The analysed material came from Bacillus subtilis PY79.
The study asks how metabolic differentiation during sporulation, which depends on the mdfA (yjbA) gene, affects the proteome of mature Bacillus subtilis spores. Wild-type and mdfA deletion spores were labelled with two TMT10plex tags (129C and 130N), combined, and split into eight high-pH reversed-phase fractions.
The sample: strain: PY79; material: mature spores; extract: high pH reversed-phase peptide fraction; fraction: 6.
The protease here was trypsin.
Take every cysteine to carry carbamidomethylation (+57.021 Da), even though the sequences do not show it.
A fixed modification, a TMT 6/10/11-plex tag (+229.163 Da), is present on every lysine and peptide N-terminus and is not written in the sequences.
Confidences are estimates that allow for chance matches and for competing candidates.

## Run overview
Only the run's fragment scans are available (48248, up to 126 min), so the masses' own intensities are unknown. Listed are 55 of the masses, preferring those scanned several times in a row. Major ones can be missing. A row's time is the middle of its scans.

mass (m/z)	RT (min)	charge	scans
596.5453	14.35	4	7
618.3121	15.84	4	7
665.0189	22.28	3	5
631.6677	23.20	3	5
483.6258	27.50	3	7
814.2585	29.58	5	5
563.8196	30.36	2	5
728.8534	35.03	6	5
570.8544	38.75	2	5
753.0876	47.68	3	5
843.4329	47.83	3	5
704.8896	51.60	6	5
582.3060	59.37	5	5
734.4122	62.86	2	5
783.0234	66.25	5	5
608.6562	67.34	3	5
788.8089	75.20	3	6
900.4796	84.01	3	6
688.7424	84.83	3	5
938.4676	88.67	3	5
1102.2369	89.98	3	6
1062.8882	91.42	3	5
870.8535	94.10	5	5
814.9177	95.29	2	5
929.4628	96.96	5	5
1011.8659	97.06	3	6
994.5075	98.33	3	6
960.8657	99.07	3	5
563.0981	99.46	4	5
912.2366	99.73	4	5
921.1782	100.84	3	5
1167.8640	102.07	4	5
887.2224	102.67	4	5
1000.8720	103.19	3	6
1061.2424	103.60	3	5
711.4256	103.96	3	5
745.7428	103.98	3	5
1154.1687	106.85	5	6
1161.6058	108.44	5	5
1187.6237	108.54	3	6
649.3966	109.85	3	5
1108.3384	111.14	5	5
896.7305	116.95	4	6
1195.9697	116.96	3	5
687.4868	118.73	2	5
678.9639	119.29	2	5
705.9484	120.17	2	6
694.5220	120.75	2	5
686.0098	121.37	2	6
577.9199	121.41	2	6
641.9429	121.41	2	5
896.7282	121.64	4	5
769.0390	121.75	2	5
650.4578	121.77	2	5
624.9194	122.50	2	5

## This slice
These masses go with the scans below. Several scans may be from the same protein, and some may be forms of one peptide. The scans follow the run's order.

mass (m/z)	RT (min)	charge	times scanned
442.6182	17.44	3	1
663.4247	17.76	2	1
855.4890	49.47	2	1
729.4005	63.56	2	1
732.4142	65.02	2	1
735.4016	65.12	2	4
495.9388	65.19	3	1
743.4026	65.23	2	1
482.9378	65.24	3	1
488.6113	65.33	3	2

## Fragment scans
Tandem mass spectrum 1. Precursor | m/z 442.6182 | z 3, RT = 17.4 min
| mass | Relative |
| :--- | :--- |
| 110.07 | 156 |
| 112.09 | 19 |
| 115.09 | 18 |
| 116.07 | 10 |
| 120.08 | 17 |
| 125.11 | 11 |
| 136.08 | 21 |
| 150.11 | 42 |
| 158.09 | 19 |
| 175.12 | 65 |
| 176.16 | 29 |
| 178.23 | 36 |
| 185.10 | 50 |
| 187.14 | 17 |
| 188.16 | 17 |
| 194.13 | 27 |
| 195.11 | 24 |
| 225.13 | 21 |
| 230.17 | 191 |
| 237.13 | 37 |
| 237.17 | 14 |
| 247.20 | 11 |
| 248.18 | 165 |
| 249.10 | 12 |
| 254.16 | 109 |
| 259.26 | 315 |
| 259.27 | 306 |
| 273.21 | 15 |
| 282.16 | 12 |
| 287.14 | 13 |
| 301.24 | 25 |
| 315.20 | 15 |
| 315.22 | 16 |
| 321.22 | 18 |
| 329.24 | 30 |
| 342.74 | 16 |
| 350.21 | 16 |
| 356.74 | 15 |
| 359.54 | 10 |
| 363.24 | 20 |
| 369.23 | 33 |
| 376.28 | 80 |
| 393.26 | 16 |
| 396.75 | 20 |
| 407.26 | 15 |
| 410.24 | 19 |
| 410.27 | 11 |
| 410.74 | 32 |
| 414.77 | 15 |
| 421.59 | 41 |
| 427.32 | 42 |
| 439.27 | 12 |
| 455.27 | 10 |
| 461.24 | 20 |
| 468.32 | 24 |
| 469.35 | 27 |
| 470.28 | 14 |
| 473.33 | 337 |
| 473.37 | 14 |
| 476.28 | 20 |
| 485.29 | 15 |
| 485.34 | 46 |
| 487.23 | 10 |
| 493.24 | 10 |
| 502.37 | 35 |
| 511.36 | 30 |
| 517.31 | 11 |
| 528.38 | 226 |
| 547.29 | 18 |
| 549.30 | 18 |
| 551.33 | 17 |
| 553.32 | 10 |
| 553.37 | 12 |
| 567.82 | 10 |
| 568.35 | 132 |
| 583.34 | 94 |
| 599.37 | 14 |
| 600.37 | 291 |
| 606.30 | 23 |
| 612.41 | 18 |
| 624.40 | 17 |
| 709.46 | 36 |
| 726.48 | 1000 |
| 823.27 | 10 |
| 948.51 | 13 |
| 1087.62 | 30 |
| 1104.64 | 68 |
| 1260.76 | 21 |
Candidate: VRDPRPK
Match probability: 99%
Source protein: Putative NAD(P)H nitroreductase YfkO (yfkO, O34475)
Assigned peaks:
ion	m/z
y1	376.28
y2	473.33
y2++	237.17
y3++	315.22
y4	726.48
b1	329.24
b2	485.34
b3	600.37
y3-NH3	612.41
y4-NH3	709.46
b2-NH3	468.32
b3-NH3	583.34
a1	301.24
int(PR)	254.16
imm R-NH3	112.09
tag ion	230.17

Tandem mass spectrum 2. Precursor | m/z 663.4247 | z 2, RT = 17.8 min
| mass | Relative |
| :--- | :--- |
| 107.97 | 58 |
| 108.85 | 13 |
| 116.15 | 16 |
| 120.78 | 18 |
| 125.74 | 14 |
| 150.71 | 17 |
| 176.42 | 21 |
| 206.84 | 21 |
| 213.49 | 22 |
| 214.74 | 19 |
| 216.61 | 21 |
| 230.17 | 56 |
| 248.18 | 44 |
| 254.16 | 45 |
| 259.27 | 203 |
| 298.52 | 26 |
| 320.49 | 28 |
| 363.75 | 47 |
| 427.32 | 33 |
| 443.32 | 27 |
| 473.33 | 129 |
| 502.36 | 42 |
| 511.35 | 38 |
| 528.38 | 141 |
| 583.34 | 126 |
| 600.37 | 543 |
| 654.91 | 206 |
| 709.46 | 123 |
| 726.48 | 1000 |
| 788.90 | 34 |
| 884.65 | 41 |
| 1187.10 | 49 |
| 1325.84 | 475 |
Candidate: VRDPRPK
Match probability: 40%
Next best: none of these - 60%
Source protein: Putative NAD(P)H nitroreductase YfkO (yfkO, O34475), if the peptide is right
Assigned peaks:
ion	m/z
y2	473.33
y4	726.48
y4++	363.75
b3	600.37
y4-NH3	709.46
b3-NH3	583.34
prec-NH3++	654.91
prec	1325.84
int(PR)	254.16
tag ion	230.17

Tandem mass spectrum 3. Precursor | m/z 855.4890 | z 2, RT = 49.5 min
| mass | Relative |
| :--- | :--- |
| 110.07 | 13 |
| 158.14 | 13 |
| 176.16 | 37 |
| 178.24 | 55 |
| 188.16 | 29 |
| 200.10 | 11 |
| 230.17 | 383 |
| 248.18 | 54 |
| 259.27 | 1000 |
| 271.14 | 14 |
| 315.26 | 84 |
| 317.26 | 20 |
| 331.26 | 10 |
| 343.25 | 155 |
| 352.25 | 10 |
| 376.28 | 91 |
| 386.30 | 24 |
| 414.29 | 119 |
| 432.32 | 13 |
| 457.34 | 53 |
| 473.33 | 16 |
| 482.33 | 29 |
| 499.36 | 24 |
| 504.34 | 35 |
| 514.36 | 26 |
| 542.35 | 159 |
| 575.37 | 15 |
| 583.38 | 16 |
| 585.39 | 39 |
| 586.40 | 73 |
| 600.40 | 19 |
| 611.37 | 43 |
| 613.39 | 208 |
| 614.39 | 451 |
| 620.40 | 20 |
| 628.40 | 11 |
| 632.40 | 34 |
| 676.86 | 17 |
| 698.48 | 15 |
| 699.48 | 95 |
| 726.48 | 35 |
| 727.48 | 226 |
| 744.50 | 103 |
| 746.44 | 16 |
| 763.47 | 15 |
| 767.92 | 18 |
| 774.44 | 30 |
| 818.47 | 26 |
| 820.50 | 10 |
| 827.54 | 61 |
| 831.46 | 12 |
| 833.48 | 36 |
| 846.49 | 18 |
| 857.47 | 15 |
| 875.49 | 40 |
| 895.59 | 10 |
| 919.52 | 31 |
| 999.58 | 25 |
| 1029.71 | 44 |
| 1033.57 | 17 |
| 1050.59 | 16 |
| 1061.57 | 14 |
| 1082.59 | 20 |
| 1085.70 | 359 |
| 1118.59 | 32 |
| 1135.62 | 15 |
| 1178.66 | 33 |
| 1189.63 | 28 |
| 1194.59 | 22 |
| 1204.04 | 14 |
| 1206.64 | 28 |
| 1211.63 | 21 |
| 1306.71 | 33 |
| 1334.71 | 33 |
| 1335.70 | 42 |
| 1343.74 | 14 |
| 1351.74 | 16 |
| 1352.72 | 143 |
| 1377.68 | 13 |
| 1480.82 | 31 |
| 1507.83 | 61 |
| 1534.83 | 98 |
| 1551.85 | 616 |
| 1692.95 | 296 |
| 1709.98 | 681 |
Candidate: LREYTWGAQK
Match probability: 90%
Source protein: Putative NAD(P)H nitroreductase YfkO (yfkO, O34475)
Assigned peaks:
ion	m/z
y1	376.28
y2	504.34
y3	575.37
y4	632.40
y5	818.47
y6	919.52
y7	1082.59
y8	1211.63
b1	343.25
b2	499.36
b3	628.40
b7	1135.62
b8	1206.64
b9	1334.71
b2-NH3	482.33
b3-NH3	611.37
b4-NH3	774.44
b5-NH3	875.49
b6-NH3	1061.57
b7-NH3	1118.59
b8-NH3	1189.63
a1	315.26
a3	600.40
a8	1178.66
a9	1306.71
prec-H2O++	846.49
prec	1709.98
tag ion	230.17

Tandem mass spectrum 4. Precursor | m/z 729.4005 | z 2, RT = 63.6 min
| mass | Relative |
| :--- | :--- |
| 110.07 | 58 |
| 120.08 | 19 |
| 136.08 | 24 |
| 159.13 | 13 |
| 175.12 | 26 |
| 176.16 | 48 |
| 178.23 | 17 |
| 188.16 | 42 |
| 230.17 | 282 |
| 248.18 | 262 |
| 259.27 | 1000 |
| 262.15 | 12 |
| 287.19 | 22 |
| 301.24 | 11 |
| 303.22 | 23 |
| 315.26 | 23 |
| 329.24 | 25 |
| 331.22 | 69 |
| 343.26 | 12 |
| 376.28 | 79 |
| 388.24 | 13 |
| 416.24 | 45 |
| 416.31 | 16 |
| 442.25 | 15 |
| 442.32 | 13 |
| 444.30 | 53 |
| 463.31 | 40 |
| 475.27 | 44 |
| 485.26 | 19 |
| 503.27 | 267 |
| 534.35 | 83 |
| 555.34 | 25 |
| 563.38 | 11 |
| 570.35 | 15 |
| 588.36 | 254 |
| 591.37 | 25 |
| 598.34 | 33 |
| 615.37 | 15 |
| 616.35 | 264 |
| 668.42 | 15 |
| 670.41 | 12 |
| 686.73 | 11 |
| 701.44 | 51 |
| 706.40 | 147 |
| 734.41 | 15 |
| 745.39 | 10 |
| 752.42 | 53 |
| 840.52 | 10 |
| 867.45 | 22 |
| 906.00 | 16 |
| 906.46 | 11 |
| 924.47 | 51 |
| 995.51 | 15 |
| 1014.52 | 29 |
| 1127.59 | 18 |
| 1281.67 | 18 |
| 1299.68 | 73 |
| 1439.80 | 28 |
Candidate: TLFDW(+31.99)ASK
Match probability: 90%
Source protein: Putative NAD(P)H nitroreductase YfkO (yfkO, O34475)
Assigned peaks:
ion	m/z
y1	376.28
y2	463.31
y3	534.35
y4	752.42
y5	867.45
y6	1014.52
y7	1127.59
b1	331.22
b2	444.30
b3	591.37
b4	706.40
b5	924.47
b6	995.51
y4-H2O	734.41
b5-H2O	906.46
a1	303.22
a2	416.31
a3	563.38
imm F	120.08
tag ion	230.17

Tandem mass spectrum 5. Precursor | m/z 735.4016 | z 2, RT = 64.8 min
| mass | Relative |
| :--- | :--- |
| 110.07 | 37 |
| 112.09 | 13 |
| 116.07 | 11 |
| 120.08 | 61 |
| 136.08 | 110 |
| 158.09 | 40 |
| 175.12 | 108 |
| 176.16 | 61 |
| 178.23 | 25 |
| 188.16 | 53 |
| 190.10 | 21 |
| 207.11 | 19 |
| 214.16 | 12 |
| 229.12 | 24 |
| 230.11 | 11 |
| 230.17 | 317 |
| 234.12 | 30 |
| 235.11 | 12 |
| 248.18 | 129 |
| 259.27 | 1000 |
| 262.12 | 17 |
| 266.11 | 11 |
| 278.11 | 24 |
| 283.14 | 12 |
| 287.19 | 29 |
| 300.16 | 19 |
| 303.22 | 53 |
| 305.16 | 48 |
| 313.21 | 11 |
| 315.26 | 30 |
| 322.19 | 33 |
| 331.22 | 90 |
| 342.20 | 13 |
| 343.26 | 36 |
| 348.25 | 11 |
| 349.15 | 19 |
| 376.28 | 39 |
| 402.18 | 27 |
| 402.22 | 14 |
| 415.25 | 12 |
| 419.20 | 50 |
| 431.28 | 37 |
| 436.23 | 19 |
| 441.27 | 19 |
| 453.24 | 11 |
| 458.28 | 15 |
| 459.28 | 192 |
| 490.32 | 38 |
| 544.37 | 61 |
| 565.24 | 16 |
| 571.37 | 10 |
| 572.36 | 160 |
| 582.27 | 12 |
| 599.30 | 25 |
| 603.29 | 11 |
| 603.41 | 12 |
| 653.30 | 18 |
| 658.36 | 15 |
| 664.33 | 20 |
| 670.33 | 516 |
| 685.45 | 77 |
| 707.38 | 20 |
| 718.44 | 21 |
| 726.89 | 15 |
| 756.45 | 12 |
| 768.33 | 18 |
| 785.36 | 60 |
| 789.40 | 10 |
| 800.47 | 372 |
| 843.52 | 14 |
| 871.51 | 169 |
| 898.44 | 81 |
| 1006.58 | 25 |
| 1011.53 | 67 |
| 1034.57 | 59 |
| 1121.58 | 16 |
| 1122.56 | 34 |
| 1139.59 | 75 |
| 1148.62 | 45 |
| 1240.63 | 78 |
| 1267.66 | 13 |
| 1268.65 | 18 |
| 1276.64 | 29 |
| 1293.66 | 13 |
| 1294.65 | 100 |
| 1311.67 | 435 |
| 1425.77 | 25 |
Candidate: TQILDAYNFR
Match probability: 99%
Source protein: Putative NAD(P)H nitroreductase YfkO (yfkO, O34475)
Assigned peaks:
ion	m/z
y1	175.12
y2	322.19
y3	436.23
y4	599.30
y5	670.33
y6	785.36
y7	898.44
y8	1011.53
y9	1139.59
b1	331.22
b2	459.28
b3	572.36
b4	685.45
b5	800.47
b6	871.51
b7	1034.57
b8	1148.62
y1-NH3	158.09
y2-NH3	305.16
y3-NH3	419.20
y4-NH3	582.27
y5-NH3	653.30
y6-NH3	768.33
y9-H2O	1121.58
y9-NH3	1122.56
b2-H2O	441.27
a1	303.22
a2	431.28
a3	544.37
a6	843.52
a7	1006.58
prec-NH3++	726.89
int(AY-CO)	207.11
int(LD)	229.12
int(NF-CO)	234.12
int(AY)	235.11
int(NF)	262.12
int(YN)	278.11
int(LDA)	300.16
int(ILD)	342.20
int(AYN)	349.15
imm R-NH3	112.09
imm F	120.08
imm Y	136.08
tag ion	230.17

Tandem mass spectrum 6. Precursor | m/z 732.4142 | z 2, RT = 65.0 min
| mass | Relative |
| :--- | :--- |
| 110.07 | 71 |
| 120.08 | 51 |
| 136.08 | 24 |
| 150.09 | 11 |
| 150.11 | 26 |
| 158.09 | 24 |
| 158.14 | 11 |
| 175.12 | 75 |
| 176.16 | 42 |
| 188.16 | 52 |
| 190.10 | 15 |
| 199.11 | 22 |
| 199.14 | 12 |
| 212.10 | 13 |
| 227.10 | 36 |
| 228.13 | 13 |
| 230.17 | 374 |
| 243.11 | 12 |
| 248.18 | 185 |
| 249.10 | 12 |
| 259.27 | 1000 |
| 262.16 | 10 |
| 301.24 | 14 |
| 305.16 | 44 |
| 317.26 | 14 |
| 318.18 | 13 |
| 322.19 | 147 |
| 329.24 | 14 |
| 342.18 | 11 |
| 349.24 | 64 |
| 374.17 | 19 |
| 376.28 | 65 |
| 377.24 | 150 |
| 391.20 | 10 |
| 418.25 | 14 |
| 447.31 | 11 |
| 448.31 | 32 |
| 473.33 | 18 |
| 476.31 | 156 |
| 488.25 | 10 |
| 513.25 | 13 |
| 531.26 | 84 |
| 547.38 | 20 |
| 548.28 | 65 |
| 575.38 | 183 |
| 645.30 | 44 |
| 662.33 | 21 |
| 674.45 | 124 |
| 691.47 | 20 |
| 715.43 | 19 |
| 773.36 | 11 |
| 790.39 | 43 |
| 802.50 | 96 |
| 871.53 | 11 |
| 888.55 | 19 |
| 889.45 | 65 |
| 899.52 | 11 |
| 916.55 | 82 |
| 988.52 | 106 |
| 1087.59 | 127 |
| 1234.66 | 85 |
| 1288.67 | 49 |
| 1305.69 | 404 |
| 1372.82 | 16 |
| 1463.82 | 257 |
Candidate: FVVVQNPEFR
Match probability: 99%
Source protein: Putative NAD(P)H nitroreductase YfkO (yfkO, O34475)
Assigned peaks:
ion	m/z
y1	175.12
y2	322.19
y4	548.28
y5	662.33
y6	790.39
y7	889.45
y8	988.52
y9	1087.59
b1	377.24
b2	476.31
b3	575.38
b4	674.45
b5	802.50
b6	916.55
y1-NH3	158.09
y2-NH3	305.16
y4-NH3	531.26
y5-NH3	645.30
y6-NH3	773.36
b6-NH3	899.52
a1	349.24
a2	448.31
a3	547.38
a6	888.55
prec	1463.82
int(VQN)	342.18
int(PEF)	374.17
imm F	120.08
tag ion	230.17

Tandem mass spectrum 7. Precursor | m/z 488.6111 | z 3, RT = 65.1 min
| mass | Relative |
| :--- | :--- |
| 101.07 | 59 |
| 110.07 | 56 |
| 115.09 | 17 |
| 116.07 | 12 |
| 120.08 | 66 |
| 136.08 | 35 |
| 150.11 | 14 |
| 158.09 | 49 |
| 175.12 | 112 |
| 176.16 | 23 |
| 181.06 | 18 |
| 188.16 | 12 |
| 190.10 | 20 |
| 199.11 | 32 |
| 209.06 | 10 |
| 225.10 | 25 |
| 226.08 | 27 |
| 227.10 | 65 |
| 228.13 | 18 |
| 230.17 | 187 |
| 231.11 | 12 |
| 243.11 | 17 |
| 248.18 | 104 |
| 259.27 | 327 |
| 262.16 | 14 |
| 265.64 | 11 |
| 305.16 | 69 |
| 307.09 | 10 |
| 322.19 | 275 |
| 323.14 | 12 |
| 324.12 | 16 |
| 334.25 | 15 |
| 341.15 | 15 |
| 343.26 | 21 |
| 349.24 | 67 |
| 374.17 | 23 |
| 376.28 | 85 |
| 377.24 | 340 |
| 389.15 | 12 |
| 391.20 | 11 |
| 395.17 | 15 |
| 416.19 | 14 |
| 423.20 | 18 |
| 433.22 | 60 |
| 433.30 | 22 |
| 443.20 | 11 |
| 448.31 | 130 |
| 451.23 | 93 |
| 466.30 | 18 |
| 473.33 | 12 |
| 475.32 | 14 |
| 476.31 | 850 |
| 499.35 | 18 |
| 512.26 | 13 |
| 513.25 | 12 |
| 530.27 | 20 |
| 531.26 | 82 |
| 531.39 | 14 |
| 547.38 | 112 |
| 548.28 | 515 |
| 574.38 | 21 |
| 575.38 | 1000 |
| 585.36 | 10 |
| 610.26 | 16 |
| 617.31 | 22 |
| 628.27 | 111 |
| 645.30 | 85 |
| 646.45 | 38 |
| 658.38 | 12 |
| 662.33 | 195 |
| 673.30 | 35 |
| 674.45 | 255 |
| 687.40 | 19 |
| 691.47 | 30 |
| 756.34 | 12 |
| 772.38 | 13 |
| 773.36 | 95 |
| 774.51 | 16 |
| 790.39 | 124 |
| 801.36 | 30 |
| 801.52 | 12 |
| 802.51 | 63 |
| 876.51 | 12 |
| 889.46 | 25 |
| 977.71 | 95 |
The same neutral mass as scan 6, at another charge and at about the same time. Shared peaks include scan 6's b4, b5, y1, y2, y4, y5, y6 and y7.
Candidate: FVVVQNPEFR
Match probability: 99%
Source protein: Putative NAD(P)H nitroreductase YfkO (yfkO, O34475)
Assigned peaks:
ion	m/z
y1	175.12
y2	322.19
y3	451.23
y4	548.28
y5	662.33
y6	790.39
y7	889.46
b1	377.24
b2	476.31
b3	575.38
b4	674.45
b5	802.51
y1-NH3	158.09
y2-NH3	305.16
y3-H2O	433.22
y4-H2O	530.27
y4-NH3	531.26
y4-H2O++	265.64
y5-NH3	645.30
y6-H2O	772.38
y6-NH3	773.36
a1	349.24
a2	448.31
a3	547.38
a4	646.45
a5	774.51
int(PE-CO)	199.11
int(PE)	227.10
int(VQ)	228.13
int(QN)	243.11
int(NPE-H2O)	323.14
int(NPE)	341.15
int(PEF)	374.17
imm Q	101.07
imm F	120.08
tag ion	230.17

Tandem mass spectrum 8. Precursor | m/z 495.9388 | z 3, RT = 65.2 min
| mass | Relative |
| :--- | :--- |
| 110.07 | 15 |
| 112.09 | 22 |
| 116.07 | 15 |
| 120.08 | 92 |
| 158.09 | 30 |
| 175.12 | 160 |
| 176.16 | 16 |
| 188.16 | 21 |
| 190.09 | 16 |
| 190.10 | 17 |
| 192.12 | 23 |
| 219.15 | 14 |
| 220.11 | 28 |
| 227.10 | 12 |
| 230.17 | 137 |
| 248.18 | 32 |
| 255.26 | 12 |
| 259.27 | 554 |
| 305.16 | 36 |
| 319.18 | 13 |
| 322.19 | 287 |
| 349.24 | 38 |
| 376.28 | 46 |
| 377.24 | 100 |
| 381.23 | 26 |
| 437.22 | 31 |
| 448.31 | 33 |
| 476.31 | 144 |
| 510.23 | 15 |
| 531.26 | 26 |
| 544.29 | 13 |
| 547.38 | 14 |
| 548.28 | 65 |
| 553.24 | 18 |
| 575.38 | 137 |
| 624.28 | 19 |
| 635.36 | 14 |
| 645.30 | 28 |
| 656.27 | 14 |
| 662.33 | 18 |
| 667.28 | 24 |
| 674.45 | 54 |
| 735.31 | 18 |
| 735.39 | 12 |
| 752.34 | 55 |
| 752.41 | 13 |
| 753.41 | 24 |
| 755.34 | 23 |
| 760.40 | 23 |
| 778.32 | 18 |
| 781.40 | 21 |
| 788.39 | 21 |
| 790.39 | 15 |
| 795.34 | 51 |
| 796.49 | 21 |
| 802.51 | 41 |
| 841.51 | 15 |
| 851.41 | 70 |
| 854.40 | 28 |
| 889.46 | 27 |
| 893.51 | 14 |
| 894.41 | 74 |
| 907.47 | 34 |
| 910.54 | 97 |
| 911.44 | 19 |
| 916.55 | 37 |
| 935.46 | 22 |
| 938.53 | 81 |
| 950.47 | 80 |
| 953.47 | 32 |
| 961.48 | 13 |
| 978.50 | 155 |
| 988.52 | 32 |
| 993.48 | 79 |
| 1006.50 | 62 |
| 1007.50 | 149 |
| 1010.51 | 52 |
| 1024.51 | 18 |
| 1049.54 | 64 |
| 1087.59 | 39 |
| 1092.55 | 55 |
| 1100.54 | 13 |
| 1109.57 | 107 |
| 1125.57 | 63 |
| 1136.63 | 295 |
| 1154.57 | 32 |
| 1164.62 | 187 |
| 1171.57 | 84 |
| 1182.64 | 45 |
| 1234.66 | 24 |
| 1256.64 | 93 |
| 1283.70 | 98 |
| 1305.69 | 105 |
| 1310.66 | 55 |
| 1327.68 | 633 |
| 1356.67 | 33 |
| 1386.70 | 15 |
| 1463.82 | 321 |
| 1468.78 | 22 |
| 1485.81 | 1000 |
Against scan 6, the neutral mass is about 21.98 Da heavier. The peaks in common include scan 6's b1, b2, b3, b4, b5, b6, y1 and y2. Shifted by that mass: scan 6's y7 to 911.44, y8 to 1010.51, y9 to 1109.57.
Candidate: FVVVQNPEFR and a sodium ion in place of a proton (+21.982 Da), position not fixed by the fragments
Match probability: 90%
Source protein: Putative NAD(P)H nitroreductase YfkO (yfkO, O34475)
Assigned peaks:
ion	m/z
y1	175.12
y2	322.19
y7	911.44
y8	1010.51
y9	1109.57
b1	377.24
b2	476.31
b3	575.38
b4	674.45
b5	802.51
b6	916.55
b8	1164.62
y1-NH3	158.09
y2-NH3	305.16
y4-NH3	553.24
y5-NH3	667.28
y6-NH3	795.34
y7-NH3	894.41
y8-NH3	993.48
y9-NH3	1092.55
a1	349.24
a2	448.31
a3	547.38
a8	1136.63
prec	1485.81
imm R-NH3	112.09
imm F	120.08
tag ion	230.17

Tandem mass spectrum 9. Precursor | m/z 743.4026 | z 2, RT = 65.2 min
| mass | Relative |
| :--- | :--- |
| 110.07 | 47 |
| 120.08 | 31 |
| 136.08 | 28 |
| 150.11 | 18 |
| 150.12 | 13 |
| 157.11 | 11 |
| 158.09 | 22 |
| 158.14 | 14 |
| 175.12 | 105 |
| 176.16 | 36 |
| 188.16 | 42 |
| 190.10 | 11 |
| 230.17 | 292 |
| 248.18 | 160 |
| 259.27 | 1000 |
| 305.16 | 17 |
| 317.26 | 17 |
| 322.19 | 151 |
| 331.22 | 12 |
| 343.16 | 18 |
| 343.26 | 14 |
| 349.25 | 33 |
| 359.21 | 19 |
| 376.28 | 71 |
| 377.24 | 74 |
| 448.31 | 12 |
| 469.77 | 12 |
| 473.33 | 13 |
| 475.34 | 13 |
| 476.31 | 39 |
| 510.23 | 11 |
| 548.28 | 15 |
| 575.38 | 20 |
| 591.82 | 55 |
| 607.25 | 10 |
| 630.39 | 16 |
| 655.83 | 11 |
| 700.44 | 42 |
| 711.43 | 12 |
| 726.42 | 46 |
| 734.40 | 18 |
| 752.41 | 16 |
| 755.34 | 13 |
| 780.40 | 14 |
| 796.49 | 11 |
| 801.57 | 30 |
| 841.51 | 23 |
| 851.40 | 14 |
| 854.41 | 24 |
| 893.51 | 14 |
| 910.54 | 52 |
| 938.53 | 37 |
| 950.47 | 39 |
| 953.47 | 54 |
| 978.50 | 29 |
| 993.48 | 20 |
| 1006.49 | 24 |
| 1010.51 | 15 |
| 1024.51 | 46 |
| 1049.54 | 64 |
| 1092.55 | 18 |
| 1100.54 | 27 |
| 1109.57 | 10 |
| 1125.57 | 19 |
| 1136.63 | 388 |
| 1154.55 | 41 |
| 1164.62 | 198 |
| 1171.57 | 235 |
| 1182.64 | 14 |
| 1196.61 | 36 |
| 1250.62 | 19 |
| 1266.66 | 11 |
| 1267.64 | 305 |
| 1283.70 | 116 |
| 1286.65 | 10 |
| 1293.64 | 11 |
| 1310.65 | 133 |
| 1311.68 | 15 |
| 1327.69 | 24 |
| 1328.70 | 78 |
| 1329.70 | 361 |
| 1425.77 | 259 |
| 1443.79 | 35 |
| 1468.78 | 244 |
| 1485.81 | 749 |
The same neutral mass and time as scan 8, whose b2, b3, b8, y2, y8 and y9 are here too. So it is probably the same peptide, though this scan can't settle it alone.
Candidate: unidentified

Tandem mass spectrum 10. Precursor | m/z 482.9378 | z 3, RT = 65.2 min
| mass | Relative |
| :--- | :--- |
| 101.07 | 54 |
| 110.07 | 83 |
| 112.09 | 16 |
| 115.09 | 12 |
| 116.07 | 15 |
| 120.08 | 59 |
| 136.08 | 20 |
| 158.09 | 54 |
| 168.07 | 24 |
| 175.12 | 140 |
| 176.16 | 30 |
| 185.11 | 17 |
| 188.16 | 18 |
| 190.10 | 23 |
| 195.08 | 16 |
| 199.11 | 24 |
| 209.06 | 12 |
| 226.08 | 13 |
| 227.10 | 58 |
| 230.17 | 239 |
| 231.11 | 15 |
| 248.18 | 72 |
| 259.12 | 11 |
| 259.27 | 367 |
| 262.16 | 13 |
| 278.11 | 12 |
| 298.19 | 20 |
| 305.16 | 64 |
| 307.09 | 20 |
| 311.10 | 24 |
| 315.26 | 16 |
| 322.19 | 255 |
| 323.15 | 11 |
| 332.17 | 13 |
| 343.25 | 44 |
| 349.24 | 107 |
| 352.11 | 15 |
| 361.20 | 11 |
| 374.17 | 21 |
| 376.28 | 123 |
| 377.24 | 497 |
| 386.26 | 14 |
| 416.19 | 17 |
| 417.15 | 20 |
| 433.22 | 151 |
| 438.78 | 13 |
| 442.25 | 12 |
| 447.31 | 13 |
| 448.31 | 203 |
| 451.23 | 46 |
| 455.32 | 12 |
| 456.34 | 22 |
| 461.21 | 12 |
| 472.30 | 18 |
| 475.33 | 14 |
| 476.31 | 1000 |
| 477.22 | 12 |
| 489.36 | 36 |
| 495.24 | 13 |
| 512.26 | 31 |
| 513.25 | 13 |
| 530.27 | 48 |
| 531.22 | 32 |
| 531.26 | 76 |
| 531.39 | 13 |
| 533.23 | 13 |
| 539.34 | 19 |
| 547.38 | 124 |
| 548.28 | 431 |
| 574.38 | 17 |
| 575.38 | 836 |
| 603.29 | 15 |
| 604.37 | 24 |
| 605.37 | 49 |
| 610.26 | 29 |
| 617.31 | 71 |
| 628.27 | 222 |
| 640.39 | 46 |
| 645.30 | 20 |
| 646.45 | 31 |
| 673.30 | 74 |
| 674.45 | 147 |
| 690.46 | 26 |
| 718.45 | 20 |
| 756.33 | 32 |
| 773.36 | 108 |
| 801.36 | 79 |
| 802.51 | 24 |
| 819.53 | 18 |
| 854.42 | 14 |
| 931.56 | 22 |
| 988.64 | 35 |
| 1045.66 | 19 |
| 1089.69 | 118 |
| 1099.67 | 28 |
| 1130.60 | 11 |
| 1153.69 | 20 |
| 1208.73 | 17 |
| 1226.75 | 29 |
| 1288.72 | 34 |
Relative to scan 7, this peptide measures about 17.02 Da lighter. Shared peaks include that scan's b2, b3, b4, b5, y1, y2, y3 and y4. Shifted by that mass: that scan's y5 to 645.30, y6 to 773.36.
Candidate: FVVVQN(-17.03)PEFR
Match probability: 90%
Source protein: Putative NAD(P)H nitroreductase YfkO (yfkO, O34475)
Assigned peaks:
ion	m/z
y1	175.12
y2	322.19
y3	451.23
y4	548.28
y5	645.30
y6	773.36
b1	377.24
b2	476.31
b3	575.38
b4	674.45
b5	802.51
y1-NH3	158.09
y2-NH3	305.16
y3-H2O	433.22
y4-H2O	530.27
y4-NH3	531.26
y5-NH3	628.27
y6-NH3	756.33
y7-H2O	854.42
a1	349.24
a2	448.31
a3	547.38
a4	646.45
int(N(-17.03)P)	195.08
int(PE-CO)	199.11
int(QN(-17.03))	226.08
int(PE)	227.10
int(PEF)	374.17
imm Q	101.07
imm R-NH3	112.09
imm F	120.08
tag ion	230.17

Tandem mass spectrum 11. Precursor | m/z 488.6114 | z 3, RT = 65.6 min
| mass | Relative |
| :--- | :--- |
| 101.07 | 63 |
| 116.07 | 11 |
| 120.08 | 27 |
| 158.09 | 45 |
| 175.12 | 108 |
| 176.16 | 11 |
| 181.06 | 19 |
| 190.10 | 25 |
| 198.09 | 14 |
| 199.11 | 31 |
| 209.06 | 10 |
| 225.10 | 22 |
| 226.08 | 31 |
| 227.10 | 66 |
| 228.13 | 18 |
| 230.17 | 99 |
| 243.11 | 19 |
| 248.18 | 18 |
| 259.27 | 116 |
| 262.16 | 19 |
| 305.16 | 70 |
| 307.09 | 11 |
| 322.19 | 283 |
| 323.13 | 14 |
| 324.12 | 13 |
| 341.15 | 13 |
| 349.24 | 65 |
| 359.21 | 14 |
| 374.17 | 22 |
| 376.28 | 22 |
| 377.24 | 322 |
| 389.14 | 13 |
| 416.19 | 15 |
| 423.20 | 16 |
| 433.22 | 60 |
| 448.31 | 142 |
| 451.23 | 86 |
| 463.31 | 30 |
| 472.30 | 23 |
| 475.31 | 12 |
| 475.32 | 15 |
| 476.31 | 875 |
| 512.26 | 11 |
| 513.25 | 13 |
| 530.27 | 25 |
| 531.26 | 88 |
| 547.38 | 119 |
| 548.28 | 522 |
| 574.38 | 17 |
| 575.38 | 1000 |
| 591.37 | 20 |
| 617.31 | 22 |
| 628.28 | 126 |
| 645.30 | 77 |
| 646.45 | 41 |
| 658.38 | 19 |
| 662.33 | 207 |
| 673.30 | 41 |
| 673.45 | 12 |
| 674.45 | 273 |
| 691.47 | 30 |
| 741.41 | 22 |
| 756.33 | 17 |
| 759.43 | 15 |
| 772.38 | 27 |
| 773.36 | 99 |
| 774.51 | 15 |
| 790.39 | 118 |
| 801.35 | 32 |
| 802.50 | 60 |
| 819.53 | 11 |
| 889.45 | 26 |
Same precursor as scan 7. The peaks in common include scan 7's b5, y1, y2, y3, y4, y5, y6 and y7.
Candidate: FVVVQNPEFR
Match probability: 99%
Source protein: Putative NAD(P)H nitroreductase YfkO (yfkO, O34475)
Assigned peaks:
ion	m/z
y1	175.12
y2	322.19
y3	451.23
y4	548.28
y5	662.33
y6	790.39
y7	889.45
b1	377.24
b2	476.31
b3	575.38
b4	674.45
b5	802.50
y1-NH3	158.09
y2-NH3	305.16
y3-H2O	433.22
y4-H2O	530.27
y4-NH3	531.26
y5-NH3	645.30
y6-H2O	772.38
y6-NH3	773.36
a1	349.24
a2	448.31
a3	547.38
a4	646.45
a5	774.51
int(PE-CO)	199.11
int(PE)	227.10
int(VQ)	228.13
int(QN)	243.11
int(NPE-H2O)	323.13
int(NPE)	341.15
int(PEF)	374.17
imm Q	101.07
imm F	120.08
tag ion	230.17

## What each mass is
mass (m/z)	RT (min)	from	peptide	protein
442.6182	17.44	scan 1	VRDPRPK	yfkO
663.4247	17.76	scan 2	VRDPRPK (only a guess)	yfkO, if the peptide is right
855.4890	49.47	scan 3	LREYTWGAQK	yfkO
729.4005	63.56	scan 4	TLFDW(+31.99)ASK	yfkO
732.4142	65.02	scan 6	FVVVQNPEFR	yfkO
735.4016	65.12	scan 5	TQILDAYNFR	yfkO
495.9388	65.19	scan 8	FVVVQNPEFR with a sodium ion in place of a proton (+21.982 Da); the site is not settled	yfkO
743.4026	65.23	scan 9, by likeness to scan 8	FVVVQNPEFR with a sodium ion in place of a proton (+21.982 Da); the site is not settled	yfkO
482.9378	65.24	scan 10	FVVVQN(-17.03)PEFR	yfkO
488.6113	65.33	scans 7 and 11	FVVVQNPEFR	yfkO

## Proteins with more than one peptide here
- Scans 1, 3, 4, 5, 6, 7, 8, 10 and 11: 5 peptides of Putative NAD(P)H nitroreductase YfkO (yfkO, O34475). These scans cover residues 6-15, 53-62, 65-74, 138-145 and 203-209 of its 221 residues. Scan 2 may belong here too.